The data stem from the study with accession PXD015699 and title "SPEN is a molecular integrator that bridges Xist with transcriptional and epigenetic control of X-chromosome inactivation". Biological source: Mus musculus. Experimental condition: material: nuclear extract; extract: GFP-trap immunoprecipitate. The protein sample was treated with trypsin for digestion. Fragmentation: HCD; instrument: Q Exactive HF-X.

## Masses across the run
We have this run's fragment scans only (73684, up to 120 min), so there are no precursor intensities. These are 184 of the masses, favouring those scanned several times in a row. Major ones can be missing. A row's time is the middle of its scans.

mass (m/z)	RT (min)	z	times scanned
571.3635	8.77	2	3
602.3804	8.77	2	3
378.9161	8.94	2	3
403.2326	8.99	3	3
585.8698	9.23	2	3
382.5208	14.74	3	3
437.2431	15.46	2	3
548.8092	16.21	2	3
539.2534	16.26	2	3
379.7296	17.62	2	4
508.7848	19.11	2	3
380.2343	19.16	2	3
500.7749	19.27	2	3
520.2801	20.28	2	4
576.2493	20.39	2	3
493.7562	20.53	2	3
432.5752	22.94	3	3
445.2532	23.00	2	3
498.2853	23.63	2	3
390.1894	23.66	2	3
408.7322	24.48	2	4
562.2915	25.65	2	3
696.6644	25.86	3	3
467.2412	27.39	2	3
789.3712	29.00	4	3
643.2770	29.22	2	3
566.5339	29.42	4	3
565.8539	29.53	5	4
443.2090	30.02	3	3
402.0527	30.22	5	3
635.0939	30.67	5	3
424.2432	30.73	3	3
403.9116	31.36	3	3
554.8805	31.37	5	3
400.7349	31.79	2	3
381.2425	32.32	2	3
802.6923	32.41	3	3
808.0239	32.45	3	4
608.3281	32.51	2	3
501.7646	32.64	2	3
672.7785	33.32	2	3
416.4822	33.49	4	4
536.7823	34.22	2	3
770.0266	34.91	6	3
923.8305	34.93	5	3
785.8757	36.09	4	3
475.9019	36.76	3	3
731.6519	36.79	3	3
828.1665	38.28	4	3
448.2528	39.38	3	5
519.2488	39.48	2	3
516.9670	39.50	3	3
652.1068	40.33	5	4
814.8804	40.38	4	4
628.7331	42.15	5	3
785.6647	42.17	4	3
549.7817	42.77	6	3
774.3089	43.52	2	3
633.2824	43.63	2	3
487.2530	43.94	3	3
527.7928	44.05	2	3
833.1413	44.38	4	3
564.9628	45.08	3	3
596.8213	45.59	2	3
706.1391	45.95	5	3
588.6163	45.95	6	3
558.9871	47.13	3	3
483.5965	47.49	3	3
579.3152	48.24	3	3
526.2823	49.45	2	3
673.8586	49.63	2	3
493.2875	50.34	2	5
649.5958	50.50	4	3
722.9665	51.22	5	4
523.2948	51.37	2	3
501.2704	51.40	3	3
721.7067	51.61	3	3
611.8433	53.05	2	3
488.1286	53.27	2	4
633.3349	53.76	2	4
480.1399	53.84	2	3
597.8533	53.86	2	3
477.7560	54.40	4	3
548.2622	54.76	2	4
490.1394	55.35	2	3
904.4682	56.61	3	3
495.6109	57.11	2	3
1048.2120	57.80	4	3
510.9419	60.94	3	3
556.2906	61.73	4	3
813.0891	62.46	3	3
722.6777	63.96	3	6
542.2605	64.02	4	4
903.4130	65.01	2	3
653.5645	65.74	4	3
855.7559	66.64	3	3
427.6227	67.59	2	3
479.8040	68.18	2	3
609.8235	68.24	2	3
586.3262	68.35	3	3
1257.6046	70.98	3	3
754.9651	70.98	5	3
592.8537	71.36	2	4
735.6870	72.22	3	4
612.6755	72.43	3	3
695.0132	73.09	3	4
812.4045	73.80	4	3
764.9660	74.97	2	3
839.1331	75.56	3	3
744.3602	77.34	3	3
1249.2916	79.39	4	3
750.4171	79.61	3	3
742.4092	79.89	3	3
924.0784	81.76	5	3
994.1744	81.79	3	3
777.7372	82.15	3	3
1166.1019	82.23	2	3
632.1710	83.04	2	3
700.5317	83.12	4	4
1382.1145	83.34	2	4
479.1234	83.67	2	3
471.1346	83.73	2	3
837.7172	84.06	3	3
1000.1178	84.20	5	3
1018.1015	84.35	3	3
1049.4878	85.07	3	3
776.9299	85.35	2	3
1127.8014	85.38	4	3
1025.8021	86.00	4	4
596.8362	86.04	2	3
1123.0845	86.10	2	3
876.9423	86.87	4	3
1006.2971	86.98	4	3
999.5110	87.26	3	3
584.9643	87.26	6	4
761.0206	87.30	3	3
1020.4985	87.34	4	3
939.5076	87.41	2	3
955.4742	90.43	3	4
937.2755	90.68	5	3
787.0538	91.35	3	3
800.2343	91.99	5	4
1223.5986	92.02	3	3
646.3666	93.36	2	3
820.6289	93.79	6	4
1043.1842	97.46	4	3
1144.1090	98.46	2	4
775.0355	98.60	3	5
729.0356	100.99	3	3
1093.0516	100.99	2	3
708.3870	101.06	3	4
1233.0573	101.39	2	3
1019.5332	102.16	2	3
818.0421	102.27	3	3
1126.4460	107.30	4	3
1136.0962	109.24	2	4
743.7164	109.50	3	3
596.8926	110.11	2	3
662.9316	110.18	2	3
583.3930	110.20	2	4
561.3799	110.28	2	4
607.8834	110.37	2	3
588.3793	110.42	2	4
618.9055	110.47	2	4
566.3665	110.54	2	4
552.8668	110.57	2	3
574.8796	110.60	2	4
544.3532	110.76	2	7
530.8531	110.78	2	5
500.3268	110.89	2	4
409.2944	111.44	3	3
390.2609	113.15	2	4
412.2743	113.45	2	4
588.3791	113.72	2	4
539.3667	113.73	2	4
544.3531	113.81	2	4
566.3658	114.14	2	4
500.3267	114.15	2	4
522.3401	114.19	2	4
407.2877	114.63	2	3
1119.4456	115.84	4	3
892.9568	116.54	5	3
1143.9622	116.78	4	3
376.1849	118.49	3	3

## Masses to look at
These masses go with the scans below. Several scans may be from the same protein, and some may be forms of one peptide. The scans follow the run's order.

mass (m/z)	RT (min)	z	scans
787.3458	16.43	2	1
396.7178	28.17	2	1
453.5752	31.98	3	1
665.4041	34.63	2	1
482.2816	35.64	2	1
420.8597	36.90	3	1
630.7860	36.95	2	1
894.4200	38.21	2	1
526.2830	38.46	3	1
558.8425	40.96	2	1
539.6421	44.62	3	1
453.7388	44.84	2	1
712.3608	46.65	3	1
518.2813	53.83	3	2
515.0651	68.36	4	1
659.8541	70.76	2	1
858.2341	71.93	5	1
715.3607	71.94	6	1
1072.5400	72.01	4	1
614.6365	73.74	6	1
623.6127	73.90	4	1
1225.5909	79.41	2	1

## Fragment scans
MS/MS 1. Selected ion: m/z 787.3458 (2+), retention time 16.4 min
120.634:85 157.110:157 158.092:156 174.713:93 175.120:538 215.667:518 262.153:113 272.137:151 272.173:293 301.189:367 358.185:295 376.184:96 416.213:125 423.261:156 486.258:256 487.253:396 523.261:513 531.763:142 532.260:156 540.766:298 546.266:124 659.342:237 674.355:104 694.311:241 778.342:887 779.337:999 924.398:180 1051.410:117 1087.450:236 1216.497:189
Putative peptide: GGSREYETGGGSSSSR (highly likely)
From: RNA-binding protein 15 (Rbm15, Q0VBL3)
Assigned peaks: 157.110 -> y1-H2O+ | 158.092 -> y1-NH3+ | 175.120 -> y1+ | 262.153 -> y2+ | 358.185 -> b4+ | 694.311 -> y8+ | 778.342 -> precursor-H2O++ | 779.337 -> b7+ | 924.398 -> y10+ | 1087.450 -> y11+ | 1216.497 -> y12+

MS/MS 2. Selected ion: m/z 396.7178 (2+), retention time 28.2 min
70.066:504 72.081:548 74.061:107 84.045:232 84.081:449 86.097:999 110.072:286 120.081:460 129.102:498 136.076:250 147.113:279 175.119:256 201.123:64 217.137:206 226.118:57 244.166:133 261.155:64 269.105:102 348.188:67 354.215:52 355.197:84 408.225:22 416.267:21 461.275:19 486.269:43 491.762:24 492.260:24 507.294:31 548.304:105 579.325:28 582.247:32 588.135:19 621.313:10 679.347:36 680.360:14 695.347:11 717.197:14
Putative peptide: IMSLSNK (almost certain)
From: DNA replication ATP-dependent helicase/nuclease DNA2 (Dna2, Q6ZQJ5)
Assigned peaks: 84.081 -> K-NH3 immonium | 86.097 -> L/I immonium | 129.102 -> y1-H2O+ | 147.113 -> y1+ | 217.137 -> a2+ | 261.155 -> y2+ | 348.188 -> y3+ | 461.275 -> y4+ | 548.304 -> y5+ | 679.347 -> y6+

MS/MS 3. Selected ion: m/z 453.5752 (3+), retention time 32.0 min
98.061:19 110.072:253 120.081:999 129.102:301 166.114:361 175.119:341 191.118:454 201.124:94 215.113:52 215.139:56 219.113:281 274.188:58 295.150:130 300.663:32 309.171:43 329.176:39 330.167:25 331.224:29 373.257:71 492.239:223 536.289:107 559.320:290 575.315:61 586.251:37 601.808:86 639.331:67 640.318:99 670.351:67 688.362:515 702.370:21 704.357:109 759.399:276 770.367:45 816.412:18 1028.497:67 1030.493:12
Putative peptide: MRGFPLGGPDRR (almost certain)
From: RNA-binding protein 15 (Rbm15, Q0VBL3) (or a close relative)
Assigned peaks: 120.081 -> F immonium | 166.114 -> y2++ | 175.119 -> y1+ | 215.113 -> y3-NH3++ | 295.150 -> b5++ | 300.663 -> y5++ | 329.176 -> y6++ | 331.224 -> y2+ | 492.239 -> b4+ | 536.289 -> y10++ | 639.331 -> y6-H2O+ | 640.318 -> y6-NH3+ | 702.370 -> b6+ | 759.399 -> b7+ | 816.412 -> b8+ | 1028.497 -> b10+

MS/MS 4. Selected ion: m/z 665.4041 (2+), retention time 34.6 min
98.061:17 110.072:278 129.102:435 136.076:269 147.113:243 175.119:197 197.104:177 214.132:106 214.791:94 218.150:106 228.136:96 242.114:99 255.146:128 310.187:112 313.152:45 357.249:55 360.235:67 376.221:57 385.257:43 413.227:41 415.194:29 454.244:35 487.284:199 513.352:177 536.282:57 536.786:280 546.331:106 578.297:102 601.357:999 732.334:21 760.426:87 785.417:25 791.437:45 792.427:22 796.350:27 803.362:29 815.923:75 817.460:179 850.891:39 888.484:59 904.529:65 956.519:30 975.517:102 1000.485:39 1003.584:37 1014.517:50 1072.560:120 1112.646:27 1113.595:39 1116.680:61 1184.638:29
Putative peptide: GRLVLYDRPLK (almost certain)
From: RNA-binding protein 15 (Rbm15, Q0VBL3)
Assigned peaks: 129.102 -> y1-H2O+ | 136.076 -> Y immonium | 147.113 -> y1+ | 197.104 -> b2-NH3+ | 214.132 -> b2+ | 310.187 -> b3-NH3+ | 357.249 -> y3+ | 376.221 -> internal VLY | 487.284 -> b8++ | 513.352 -> y4+ | 791.437 -> y6+ | 817.460 -> b7+ | 904.529 -> y7+ | 1116.680 -> y9+

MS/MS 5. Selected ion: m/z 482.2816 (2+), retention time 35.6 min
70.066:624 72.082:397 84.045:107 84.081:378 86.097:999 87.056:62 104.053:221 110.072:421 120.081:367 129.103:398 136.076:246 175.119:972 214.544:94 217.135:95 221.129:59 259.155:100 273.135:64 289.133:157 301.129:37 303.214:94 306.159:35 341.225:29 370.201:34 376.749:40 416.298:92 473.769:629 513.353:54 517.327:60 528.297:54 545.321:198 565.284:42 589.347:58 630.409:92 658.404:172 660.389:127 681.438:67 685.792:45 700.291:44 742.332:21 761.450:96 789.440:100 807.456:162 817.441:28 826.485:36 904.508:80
Putative peptide: RFAAVIMR (almost certain)
From: TATA-box-binding protein (Tbp, P29037) (or a close relative)
Assigned peaks: 72.082 -> V immonium | 86.097 -> L/I immonium | 104.053 -> M immonium | 120.081 -> F immonium | 175.119 -> y1+ | 289.133 -> y2-NH3+ | 306.159 -> y2+ | 473.769 -> precursor-NH3++ | 517.327 -> a5+ | 528.297 -> b5-NH3+ | 545.321 -> b5+ | 589.347 -> y5+ | 630.409 -> a6+ | 658.404 -> b6+ | 660.389 -> y6+ | 761.450 -> a7+ | 789.440 -> b7+ | 807.456 -> y7+

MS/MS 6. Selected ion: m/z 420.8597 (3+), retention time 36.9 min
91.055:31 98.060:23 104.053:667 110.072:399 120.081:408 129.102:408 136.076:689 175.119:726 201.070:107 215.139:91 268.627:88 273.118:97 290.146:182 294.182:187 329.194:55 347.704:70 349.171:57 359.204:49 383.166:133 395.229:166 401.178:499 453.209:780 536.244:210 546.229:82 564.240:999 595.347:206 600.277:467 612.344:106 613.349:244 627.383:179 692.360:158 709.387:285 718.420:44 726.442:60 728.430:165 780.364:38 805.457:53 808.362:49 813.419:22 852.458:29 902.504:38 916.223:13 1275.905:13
Putative peptide: ERDYPFYDR (almost certain)
From: RNA-binding protein 15 (Rbm15, Q0VBL3)
Assigned peaks: 120.081 -> F immonium | 136.076 -> Y immonium | 175.119 -> y1+ | 273.118 -> y2-NH3+ | 290.146 -> y2+ | 349.171 -> y5++ | 383.166 -> b3-H2O+ | 401.178 -> b3+ | 453.209 -> y3+ | 536.244 -> a4+ | 546.229 -> b4-H2O+ | 564.240 -> b4+ | 600.277 -> y4+ | 780.364 -> a6+ | 808.362 -> b6+

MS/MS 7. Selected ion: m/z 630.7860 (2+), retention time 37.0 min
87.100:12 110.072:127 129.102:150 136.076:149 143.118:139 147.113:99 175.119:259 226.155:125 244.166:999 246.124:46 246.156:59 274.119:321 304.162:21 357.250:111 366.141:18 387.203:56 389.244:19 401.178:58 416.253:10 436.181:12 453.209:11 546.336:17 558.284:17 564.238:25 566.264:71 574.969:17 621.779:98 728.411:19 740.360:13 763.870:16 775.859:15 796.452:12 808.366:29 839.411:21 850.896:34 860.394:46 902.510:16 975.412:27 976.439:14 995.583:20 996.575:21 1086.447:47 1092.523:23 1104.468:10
The same neutral mass as scan 6, in a different charge state and at about the same time. Shared peaks include that scan's b3+, b4+, b6+, y1+ and y3+.
Putative peptide: ERDYPFYDR (almost certain)
From: RNA-binding protein 15 (Rbm15, Q0VBL3)
Assigned peaks: 136.076 -> Y immonium | 175.119 -> y1+ | 401.178 -> b3+ | 436.181 -> y3-NH3+ | 453.209 -> y3+ | 564.238 -> b4+ | 566.264 -> y8++ | 621.779 -> precursor-H2O++ | 808.366 -> b6+ | 860.394 -> y6+ | 975.412 -> y7+ | 1086.447 -> b8+

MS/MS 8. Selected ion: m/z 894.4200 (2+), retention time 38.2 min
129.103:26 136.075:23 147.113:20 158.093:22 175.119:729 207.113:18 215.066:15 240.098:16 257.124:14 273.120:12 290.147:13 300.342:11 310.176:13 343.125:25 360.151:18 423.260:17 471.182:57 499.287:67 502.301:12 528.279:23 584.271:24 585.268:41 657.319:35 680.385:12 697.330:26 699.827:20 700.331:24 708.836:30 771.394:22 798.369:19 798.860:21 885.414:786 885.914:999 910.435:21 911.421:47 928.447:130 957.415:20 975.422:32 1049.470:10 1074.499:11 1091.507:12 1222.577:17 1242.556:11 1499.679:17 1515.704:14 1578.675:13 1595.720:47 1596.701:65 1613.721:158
Compared with scan 7, this peptide measures about 527.27 Da heavier. Shared peaks include scan 7's y1+ and y7+. Moved by the same mass: that scan's b3+ to 928.447 (b7+ here), b4+ to 1091.507 (b8+ here), b8+ to 1613.721 (b12+ here).
Putative peptide: ELERERDYPFYDR (almost certain)
From: RNA-binding protein 15 (Rbm15, Q0VBL3)
Assigned peaks: 136.075 -> Y immonium | 158.093 -> y1-NH3+ | 175.119 -> y1+ | 273.120 -> y2-NH3+ | 290.147 -> y2+ | 528.279 -> b4+ | 657.319 -> b5+ | 697.330 -> y5+ | 699.827 -> y10-H2O++ | 700.331 -> y10-H2O++ M+1 | 708.836 -> y10++ | 885.414 -> precursor-H2O++ | 885.914 -> precursor-NH3++ | 910.435 -> b7-H2O+ | 911.421 -> b7-NH3+ | 928.447 -> b7+ | 957.415 -> y7-H2O+ | 975.422 -> y7+ | 1091.507 -> b8+ | 1242.556 -> y9-H2O+ | 1595.720 -> b12-H2O+ | 1596.701 -> b12-NH3+ | 1613.721 -> b12+

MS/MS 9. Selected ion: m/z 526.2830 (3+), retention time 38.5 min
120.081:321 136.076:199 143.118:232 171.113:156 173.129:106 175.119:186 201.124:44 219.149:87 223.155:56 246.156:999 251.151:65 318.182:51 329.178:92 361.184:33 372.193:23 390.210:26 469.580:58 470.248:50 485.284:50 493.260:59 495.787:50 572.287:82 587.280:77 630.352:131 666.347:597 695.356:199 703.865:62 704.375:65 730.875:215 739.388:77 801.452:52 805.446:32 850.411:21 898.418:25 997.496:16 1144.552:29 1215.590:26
Putative peptide: VAFVNFRRPEDAR (almost certain)
From: RNA-binding protein 15 (Rbm15, Q0VBL3)
Assigned peaks: 120.081 -> F immonium | 143.118 -> a2+ | 171.113 -> b2+ | 175.119 -> y1+ | 246.156 -> y2+ | 318.182 -> b3+ | 361.184 -> y3+ | 372.193 -> y6++ | 469.580 -> y11+++ | 493.260 -> y12+++ | 495.787 -> b8++ | 572.287 -> y9-NH3++ | 587.280 -> y5+ | 666.347 -> b11++ | 695.356 -> y11-NH3++ | 703.865 -> y11++ | 730.875 -> y12-NH3++ | 739.388 -> y12++

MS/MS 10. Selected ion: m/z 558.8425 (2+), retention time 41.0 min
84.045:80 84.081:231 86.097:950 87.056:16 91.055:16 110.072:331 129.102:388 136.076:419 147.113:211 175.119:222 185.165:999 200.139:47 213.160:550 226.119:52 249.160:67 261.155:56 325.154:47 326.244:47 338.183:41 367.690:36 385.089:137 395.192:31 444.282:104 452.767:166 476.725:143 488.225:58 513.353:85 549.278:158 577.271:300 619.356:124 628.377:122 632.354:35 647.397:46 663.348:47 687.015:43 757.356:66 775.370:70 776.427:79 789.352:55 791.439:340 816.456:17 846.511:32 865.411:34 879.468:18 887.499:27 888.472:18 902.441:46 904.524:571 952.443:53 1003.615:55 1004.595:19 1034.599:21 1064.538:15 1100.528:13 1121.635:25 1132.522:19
Compared with scan 4, the neutral mass is about 213.12 Da lighter. Recurring here: scan 4's y1+, y4+, y6+ and y7+.
Putative peptide: LVLYDRPLK (almost certain)
From: RNA-binding protein 15 (Rbm15, Q0VBL3)
Assigned peaks: 84.081 -> K-NH3 immonium | 86.097 -> L/I immonium | 129.102 -> y1-H2O+ | 136.076 -> Y immonium | 147.113 -> y1+ | 185.165 -> a2+ | 213.160 -> b2+ | 326.244 -> b3+ | 452.767 -> y7++ | 513.353 -> y4+ | 628.377 -> y5+ | 791.439 -> y6+ | 887.499 -> y7-NH3+ | 904.524 -> y7+

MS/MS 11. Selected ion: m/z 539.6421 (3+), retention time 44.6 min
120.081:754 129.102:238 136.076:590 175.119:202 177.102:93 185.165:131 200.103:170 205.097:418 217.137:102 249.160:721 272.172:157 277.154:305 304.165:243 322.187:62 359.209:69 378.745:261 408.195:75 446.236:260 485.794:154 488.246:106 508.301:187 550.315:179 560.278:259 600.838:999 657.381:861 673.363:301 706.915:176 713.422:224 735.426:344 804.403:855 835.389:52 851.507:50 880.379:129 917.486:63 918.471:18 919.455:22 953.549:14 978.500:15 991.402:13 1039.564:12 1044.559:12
Putative peptide: FGVITEVDIKRPSR (almost certain)
From: RNA-binding protein 15 (Rbm15, Q0VBL3)
Assigned peaks: 120.081 -> F immonium | 175.119 -> y1+ | 177.102 -> a2+ | 205.097 -> b2+ | 304.165 -> b3+ | 378.745 -> y6++ | 485.794 -> y8++ | 550.315 -> y9++ | 600.838 -> y10++ | 657.381 -> y11++ | 706.915 -> y12++ | 735.426 -> y13++ | 953.549 -> y8-NH3+

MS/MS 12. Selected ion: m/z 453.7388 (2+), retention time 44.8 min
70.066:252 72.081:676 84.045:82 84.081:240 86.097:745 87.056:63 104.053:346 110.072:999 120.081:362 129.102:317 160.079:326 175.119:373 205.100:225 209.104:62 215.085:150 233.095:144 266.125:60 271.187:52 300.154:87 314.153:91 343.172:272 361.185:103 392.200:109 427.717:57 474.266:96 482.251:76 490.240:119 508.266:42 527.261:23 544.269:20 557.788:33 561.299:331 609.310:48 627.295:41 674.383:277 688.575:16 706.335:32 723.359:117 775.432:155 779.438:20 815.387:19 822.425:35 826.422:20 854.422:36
Putative peptide: MTLSLADR (almost certain)
From: RNA polymerase-associated protein LEO1 (Leo1, Q5XJE5)
Assigned peaks: 86.097 -> L/I immonium | 104.053 -> M immonium | 175.119 -> y1+ | 205.100 -> a2+ | 215.085 -> b2-H2O+ | 233.095 -> b2+ | 300.154 -> internal LAD | 343.172 -> y3-H2O+ | 361.185 -> y3+ | 474.266 -> y4+ | 544.269 -> y5-NH3+ | 561.299 -> y5+ | 674.383 -> y6+ | 775.432 -> y7+
Probable co-eluting peptide: RADFHVGAHVNTFWR [z=4] - 490.240 -> b4+ | 508.266 -> y3+ | 609.310 -> y4+ | 627.295 -> b5+ | 723.359 -> y5+ | 822.425 -> y6+ | 854.422 -> b8+

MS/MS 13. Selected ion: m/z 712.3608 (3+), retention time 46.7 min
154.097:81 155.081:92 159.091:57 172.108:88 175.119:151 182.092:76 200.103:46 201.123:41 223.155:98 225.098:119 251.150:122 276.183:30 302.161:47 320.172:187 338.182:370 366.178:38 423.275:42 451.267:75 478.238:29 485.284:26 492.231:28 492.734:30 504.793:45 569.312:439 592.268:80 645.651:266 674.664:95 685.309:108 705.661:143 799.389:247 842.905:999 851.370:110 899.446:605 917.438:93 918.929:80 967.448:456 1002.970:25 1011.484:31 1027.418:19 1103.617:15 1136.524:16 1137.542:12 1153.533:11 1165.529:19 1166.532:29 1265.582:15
Putative peptide: ISHLSGSGSGDERVAFVNFR (highly likely)
From: RNA-binding protein 15 (Rbm15, Q0VBL3)
Assigned peaks: 175.119 -> y1+ | 201.123 -> b2+ | 223.155 -> internal HL-CO | 225.098 -> internal SH | 251.150 -> internal HL | 320.172 -> b3-H2O+ | 338.182 -> b3+ | 451.267 -> b4+ | 504.793 -> y8++ | 569.312 -> y9++ | 645.651 -> y18+++ | 674.664 -> y19+++ | 799.389 -> y15++ | 842.905 -> y16++ | 899.446 -> y17++ | 1011.484 -> y19++ | 1265.582 -> b13-H2O+

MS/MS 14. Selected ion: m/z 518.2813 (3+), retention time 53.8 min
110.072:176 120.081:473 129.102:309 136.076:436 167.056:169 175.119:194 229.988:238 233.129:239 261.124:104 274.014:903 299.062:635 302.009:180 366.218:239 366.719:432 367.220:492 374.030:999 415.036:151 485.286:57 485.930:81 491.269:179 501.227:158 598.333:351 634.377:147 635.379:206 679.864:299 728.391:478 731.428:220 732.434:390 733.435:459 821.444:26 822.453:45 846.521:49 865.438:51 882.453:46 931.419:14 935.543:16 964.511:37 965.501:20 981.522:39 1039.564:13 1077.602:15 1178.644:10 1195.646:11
Putative peptide: PPYTIVYFPSRGR (almost certain)
From: Glutathione S-transferase (Gstp3, Q8VC73)
Assigned peaks: 120.081 -> F immonium | 136.076 -> Y immonium | 175.119 -> y1+ | 485.930 -> y12+++ | 491.269 -> y8++ | 598.333 -> y10++ | 679.864 -> y11++ | 728.391 -> y12++ | 865.438 -> y7-NH3+ | 882.453 -> y7+ | 964.511 -> y8-NH3+ | 981.522 -> b8+ | 1077.602 -> y9-NH3+ | 1178.644 -> y10-NH3+ | 1195.646 -> y10+

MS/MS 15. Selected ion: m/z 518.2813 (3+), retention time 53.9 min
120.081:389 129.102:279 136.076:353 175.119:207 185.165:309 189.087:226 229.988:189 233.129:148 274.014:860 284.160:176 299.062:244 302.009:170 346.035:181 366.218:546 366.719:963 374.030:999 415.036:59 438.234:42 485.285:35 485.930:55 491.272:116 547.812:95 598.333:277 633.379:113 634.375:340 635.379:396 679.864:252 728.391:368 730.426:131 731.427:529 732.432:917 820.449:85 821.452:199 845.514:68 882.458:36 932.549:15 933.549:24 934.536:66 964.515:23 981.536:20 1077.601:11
Same precursor as scan 14 and at about the same time. Shared peaks include scan 14's y1+, y7+, y8++, y10++, y11++, y12++ and y12+++.
Putative peptide: PPYTIVYFPSRGR (almost certain)
From: Glutathione S-transferase (Gstp3, Q8VC73)
Assigned peaks: 120.081 -> F immonium | 136.076 -> Y immonium | 175.119 -> y1+ | 485.930 -> y12+++ | 491.272 -> y8++ | 547.812 -> y9++ | 598.333 -> y10++ | 679.864 -> y11++ | 728.391 -> y12++ | 882.458 -> y7+ | 981.536 -> y8+

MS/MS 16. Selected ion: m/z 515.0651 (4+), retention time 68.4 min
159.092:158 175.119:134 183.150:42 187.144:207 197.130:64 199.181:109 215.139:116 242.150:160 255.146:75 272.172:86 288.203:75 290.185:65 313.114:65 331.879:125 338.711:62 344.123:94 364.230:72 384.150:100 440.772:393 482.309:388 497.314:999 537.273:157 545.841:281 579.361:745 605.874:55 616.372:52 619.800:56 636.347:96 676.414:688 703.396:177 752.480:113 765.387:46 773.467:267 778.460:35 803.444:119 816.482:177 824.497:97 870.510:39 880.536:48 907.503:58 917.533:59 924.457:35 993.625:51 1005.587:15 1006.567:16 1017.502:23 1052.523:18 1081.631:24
Putative peptide: LQQLALGRLPPPPPPPLPR (almost certain)
From: RNA-binding protein 15 (Rbm15, Q0VBL3)
Assigned peaks: 175.119 -> y1+ | 242.150 -> b2+ | 255.146 -> y2-NH3+ | 272.172 -> y2+ | 290.185 -> y5++ | 338.711 -> y6++ | 440.772 -> b8++ | 482.309 -> y4+ | 497.314 -> b9++ | 545.841 -> b10++ | 579.361 -> y5+ | 676.414 -> y6+ | 773.467 -> y7+ | 880.536 -> b8+ | 993.625 -> b9+
Probable co-eluting peptide: LGFHLPLEVAYQR [z=3] - 636.347 -> y5+ | 765.387 -> y6+ | 778.460 -> b7+ | 907.503 -> b8+ | 1006.567 -> b9+

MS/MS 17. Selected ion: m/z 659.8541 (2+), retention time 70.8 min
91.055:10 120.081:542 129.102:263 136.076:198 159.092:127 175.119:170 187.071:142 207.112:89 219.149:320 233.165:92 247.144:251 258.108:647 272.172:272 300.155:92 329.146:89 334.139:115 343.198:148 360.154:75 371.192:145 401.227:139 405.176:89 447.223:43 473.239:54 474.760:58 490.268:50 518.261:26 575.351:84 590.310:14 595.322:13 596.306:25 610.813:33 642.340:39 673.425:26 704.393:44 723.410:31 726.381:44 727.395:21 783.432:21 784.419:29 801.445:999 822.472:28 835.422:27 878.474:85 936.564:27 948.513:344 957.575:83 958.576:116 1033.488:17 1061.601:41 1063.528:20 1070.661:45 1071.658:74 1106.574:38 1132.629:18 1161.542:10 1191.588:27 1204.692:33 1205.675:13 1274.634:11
Putative peptide: ADALFPETVLSR (almost certain)
From: DNA replication ATP-dependent helicase/nuclease DNA2 (Dna2, Q6ZQJ5)
Assigned peaks: 120.081 -> F immonium | 175.119 -> y1+ | 187.071 -> b2+ | 258.108 -> b3+ | 300.155 -> internal DAL | 343.198 -> a4+ | 371.192 -> b4+ | 401.227 -> y7++ | 447.223 -> internal DALF | 474.760 -> y8++ | 490.268 -> a5+ | 518.261 -> b5+ | 575.351 -> y5+ | 704.393 -> y6+ | 783.432 -> y7-H2O+ | 784.419 -> y7-NH3+ | 801.445 -> y7+ | 948.513 -> y8+ | 1061.601 -> y9+ | 1132.629 -> y10+

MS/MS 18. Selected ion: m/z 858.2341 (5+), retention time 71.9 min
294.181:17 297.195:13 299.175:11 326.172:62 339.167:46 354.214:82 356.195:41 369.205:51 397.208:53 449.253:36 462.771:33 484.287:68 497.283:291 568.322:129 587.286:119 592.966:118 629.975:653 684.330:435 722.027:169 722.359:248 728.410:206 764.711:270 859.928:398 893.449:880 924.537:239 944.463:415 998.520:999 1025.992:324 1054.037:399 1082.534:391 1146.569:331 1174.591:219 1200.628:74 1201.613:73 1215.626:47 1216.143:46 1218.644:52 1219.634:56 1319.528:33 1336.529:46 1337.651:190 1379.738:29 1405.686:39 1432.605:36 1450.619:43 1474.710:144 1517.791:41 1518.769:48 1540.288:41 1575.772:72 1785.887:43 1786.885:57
Putative peptide: LRVDFADTEHRYQQQYLQPLPLTHYELVTDTFGHR (highly likely)
From: RNA-binding protein 15 (Rbm15, Q0VBL3)
Assigned peaks: 369.205 -> y3+ | 449.253 -> internal PLTH | 484.287 -> b4+ | 587.286 -> b14+++ | 629.975 -> b15+++ | 684.330 -> b16+++ | 722.027 -> b17+++ | 722.359 -> b17+++ M+1 | 764.711 -> b18+++ | 893.449 -> y15++ | 944.463 -> b15++ | 998.520 -> y17++ | 1025.992 -> b16++ | 1054.037 -> y18-NH3++ | 1082.534 -> b17++ | 1146.569 -> b18++ | 1174.591 -> y10+ | 1200.628 -> y20++ | 1337.651 -> y11+ | 1474.710 -> y12+ | 1575.772 -> y13+ | 1785.887 -> y15+ | 1786.885 -> y15+ M+1

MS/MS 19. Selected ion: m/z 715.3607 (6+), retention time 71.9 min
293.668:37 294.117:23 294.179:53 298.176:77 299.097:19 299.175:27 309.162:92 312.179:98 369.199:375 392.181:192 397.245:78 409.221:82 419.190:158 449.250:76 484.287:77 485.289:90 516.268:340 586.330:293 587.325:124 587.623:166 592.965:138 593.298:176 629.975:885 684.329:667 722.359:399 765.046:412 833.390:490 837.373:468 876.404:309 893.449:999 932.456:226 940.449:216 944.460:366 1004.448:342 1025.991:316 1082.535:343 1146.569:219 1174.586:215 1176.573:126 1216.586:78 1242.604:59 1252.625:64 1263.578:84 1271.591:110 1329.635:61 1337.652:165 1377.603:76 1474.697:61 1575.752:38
Same neutral mass as scan 18, at another charge and at about the same time. Recurring here: scan 18's b17++, b18++, y3+, y10+, y11+, y12+, y13+ and y15++.
Putative peptide: LRVDFADTEHRYQQQYLQPLPLTHYELVTDTFGHR (almost certain)
From: RNA-binding protein 15 (Rbm15, Q0VBL3)
Assigned peaks: 309.162 -> y5++ | 312.179 -> y2+ | 369.199 -> y3+ | 449.250 -> internal PLTH | 484.287 -> b4+ | 516.268 -> y4+ | 629.975 -> b15+++ | 684.329 -> b16+++ | 833.390 -> y7+ | 893.449 -> y15++ | 932.456 -> y8+ | 944.460 -> b15++ | 1025.991 -> b16++ | 1082.535 -> b17++ | 1146.569 -> b18++ | 1174.586 -> y10+ | 1337.652 -> y11+ | 1474.697 -> y12+ | 1575.752 -> y13+

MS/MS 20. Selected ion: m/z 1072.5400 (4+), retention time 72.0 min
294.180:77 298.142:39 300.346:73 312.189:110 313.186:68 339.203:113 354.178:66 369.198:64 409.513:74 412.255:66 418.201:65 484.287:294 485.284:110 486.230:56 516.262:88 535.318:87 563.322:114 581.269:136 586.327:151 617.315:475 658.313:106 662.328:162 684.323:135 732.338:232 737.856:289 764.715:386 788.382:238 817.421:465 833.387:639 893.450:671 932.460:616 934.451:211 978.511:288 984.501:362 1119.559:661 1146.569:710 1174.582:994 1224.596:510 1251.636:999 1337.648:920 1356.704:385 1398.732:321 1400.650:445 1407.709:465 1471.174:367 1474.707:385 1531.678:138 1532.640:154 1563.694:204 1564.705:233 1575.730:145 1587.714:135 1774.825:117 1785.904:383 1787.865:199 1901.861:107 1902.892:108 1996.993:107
The same neutral mass as scan 18, at another charge and at about the same time. Recurring here: scan 18's b18++, b18+++, y3+, y10+, y11+, y12+, y15+ and y15++.
Putative peptide: LRVDFADTEHRYQQQYLQPLPLTHYELVTDTFGHR (highly likely)
From: RNA-binding protein 15 (Rbm15, Q0VBL3)
Assigned peaks: 339.203 -> internal LQP | 369.198 -> y3+ | 484.287 -> b4+ | 516.262 -> y4+ | 617.315 -> y5+ | 662.328 -> b11-NH3++ | 684.323 -> b16+++ | 732.338 -> y6+ | 737.856 -> y12++ | 764.715 -> b18+++ | 788.382 -> y13++ | 817.421 -> b7+ | 833.387 -> y7+ | 893.450 -> y15++ | 932.460 -> y8+ | 1146.569 -> b18++ | 1174.582 -> y10+ | 1251.636 -> b20++ | 1337.648 -> y11+ | 1356.704 -> b22++ | 1398.732 -> b23-NH3++ | 1474.707 -> y12+ | 1575.730 -> y13+ | 1785.904 -> y15+

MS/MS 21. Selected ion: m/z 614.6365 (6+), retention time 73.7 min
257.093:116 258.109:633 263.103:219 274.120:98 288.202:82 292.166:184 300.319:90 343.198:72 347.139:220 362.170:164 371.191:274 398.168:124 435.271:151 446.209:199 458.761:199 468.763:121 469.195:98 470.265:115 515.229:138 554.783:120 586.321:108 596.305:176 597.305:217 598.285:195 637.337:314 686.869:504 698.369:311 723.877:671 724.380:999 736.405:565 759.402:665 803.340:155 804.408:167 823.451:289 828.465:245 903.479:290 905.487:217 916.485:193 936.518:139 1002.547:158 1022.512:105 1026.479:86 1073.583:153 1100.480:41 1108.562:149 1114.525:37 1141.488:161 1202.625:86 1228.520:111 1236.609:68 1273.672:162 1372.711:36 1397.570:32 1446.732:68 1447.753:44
Putative peptide: WSDGSMSLHLGNEVFDVYKAPLQGDHNHLFIR (highly likely)
From: RNA polymerase-associated protein LEO1 (Leo1, Q5XJE5)
Assigned peaks: 274.120 -> b2+ | 288.202 -> y2+ | 362.170 -> internal VFD | 435.271 -> y3+ | 468.763 -> y7++ | 554.783 -> y9++ | 723.877 -> y12++ | 724.380 -> y12++ M+1 | 759.402 -> y13++ | 823.451 -> y14++ | 936.518 -> y7+ | 1108.562 -> y9+ | 1236.609 -> y10+ | 1397.570 -> b13-NH3+ | 1446.732 -> y12+

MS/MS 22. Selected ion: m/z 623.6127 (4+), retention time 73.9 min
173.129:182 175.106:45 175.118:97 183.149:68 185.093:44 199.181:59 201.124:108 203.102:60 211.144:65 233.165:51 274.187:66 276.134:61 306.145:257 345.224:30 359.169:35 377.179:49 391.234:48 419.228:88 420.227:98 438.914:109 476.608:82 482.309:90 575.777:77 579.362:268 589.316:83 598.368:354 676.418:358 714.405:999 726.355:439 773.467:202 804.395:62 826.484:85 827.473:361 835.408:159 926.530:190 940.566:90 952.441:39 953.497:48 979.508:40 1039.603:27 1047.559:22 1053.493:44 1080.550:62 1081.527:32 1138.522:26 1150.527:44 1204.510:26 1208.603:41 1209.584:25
Against scan 16, this peptide measures about 434.19 Da heavier. Recurring here: that scan's y1+, y4+, y5+, y6+ and y7+. Shifted by that mass, divided by the ion's charge: that scan's b9++ to 714.405 (b12++ here).
Putative peptide: DYRLQQLALGRLPPPPPPPLPR (highly likely)
From: RNA-binding protein 15 (Rbm15, Q0VBL3)
Assigned peaks: 175.118 -> y1+ | 438.914 -> b11+++ | 476.608 -> b12+++ | 482.309 -> y4+ | 579.362 -> y5+ | 676.418 -> y6+ | 714.405 -> b12++ | 773.467 -> y7+ | 804.395 -> b6+

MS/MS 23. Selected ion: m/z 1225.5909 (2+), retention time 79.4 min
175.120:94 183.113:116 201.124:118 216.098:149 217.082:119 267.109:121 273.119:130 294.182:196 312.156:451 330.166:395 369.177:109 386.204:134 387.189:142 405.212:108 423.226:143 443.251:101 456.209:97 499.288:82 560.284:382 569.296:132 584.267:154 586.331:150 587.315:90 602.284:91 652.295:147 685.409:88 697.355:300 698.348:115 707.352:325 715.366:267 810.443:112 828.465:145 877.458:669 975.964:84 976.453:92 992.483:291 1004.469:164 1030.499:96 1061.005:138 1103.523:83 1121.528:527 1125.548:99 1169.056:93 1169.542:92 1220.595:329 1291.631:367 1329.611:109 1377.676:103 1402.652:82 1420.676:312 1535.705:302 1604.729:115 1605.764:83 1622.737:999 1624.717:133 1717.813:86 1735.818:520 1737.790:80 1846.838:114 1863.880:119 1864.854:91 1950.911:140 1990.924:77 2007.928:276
Putative peptide: ISELGSQLSDEAVEDGLFHEFK (almost certain)
From: RNA-binding protein 15 (Rbm15, Q0VBL3)
Assigned peaks: 183.113 -> b2-H2O+ | 201.124 -> b2+ | 216.098 -> internal SQ | 217.082 -> internal SE | 267.109 -> internal HE | 273.119 -> internal GSQ | 294.182 -> y2+ | 312.156 -> b3-H2O+ | 330.166 -> b3+ | 386.204 -> internal LGSQ | 387.189 -> internal SELG | 405.212 -> y3-H2O+ | 423.226 -> y3+ | 443.251 -> b4+ | 560.284 -> y4+ | 569.296 -> b6-H2O+ | 697.355 -> b7-H2O+ | 707.352 -> y5+ | 715.366 -> b7+ | 810.443 -> b8-H2O+ | 877.458 -> y7+ | 975.964 -> y17++ | 992.483 -> y8+ | 1004.469 -> y18++ | 1030.499 -> b10+ | 1061.005 -> y19++ | 1103.523 -> y9-H2O+ | 1121.528 -> y9+ | 1169.056 -> y21++ | 1220.595 -> y10+ | 1291.631 -> y11+ | 1420.676 -> y12+ | 1535.705 -> y13+ | 1604.729 -> y14-H2O+ | 1622.737 -> y14+ | 1717.813 -> y15-H2O+ | 1735.818 -> y15+ | 1846.838 -> y16-NH3+ | 1863.880 -> y16+ | 1950.911 -> y17+ | 2007.928 -> y18+

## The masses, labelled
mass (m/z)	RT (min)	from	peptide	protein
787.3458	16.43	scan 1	GGSREYETGGGSSSSR	Rbm15
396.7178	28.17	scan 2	IMSLSNK	Dna2
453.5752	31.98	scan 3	MRGFPLGGPDRR	Rbm15 (or a close relative)
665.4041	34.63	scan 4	GRLVLYDRPLK	Rbm15
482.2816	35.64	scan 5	RFAAVIMR	Tbp (or a close relative)
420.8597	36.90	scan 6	ERDYPFYDR	Rbm15
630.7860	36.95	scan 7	ERDYPFYDR	Rbm15
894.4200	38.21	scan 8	ELERERDYPFYDR	Rbm15
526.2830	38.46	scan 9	VAFVNFRRPEDAR	Rbm15
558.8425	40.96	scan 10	LVLYDRPLK	Rbm15
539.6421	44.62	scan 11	FGVITEVDIKRPSR	Rbm15
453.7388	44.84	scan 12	MTLSLADR	Leo1
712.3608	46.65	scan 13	ISHLSGSGSGDERVAFVNFR	Rbm15
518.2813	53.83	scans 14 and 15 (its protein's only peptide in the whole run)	PPYTIVYFPSRGR	Gstp3 (rests on one peptide)
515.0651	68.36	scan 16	LQQLALGRLPPPPPPPLPR	Rbm15
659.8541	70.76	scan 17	ADALFPETVLSR	Dna2
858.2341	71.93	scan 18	LRVDFADTEHRYQQQYLQPLPLTHYELVTDTFGHR	Rbm15
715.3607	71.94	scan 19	LRVDFADTEHRYQQQYLQPLPLTHYELVTDTFGHR	Rbm15
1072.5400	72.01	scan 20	LRVDFADTEHRYQQQYLQPLPLTHYELVTDTFGHR	Rbm15
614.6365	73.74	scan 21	WSDGSMSLHLGNEVFDVYKAPLQGDHNHLFIR	Leo1
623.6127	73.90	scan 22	DYRLQQLALGRLPPPPPPPLPR	Rbm15
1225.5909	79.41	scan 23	ISELGSQLSDEAVEDGLFHEFK	Rbm15

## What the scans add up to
- Scans 1, 3, 4, 6, 7, 8, 9, 10, 11, 13, 16, 18, 19, 20, 22 and 23: 13 peptides of RNA-binding protein 15 (Rbm15, Q0VBL3). These scans cover residues 106-121, 173-194, 203-228, 235-245, 303-337, 396-409 and 509-555 of its 962 residues. 1 of the peptides could also come from a close relative.
- Scans 2 and 17: 2 peptides of DNA replication ATP-dependent helicase/nuclease DNA2 (Dna2, Q6ZQJ5). These scans cover residues 31-42 and 834-840 of its 1062 residues.
- Scans 12 and 21: 2 peptides of RNA polymerase-associated protein LEO1 (Leo1, Q5XJE5). These scans cover residues 444-475 and 505-512 of its 667 residues.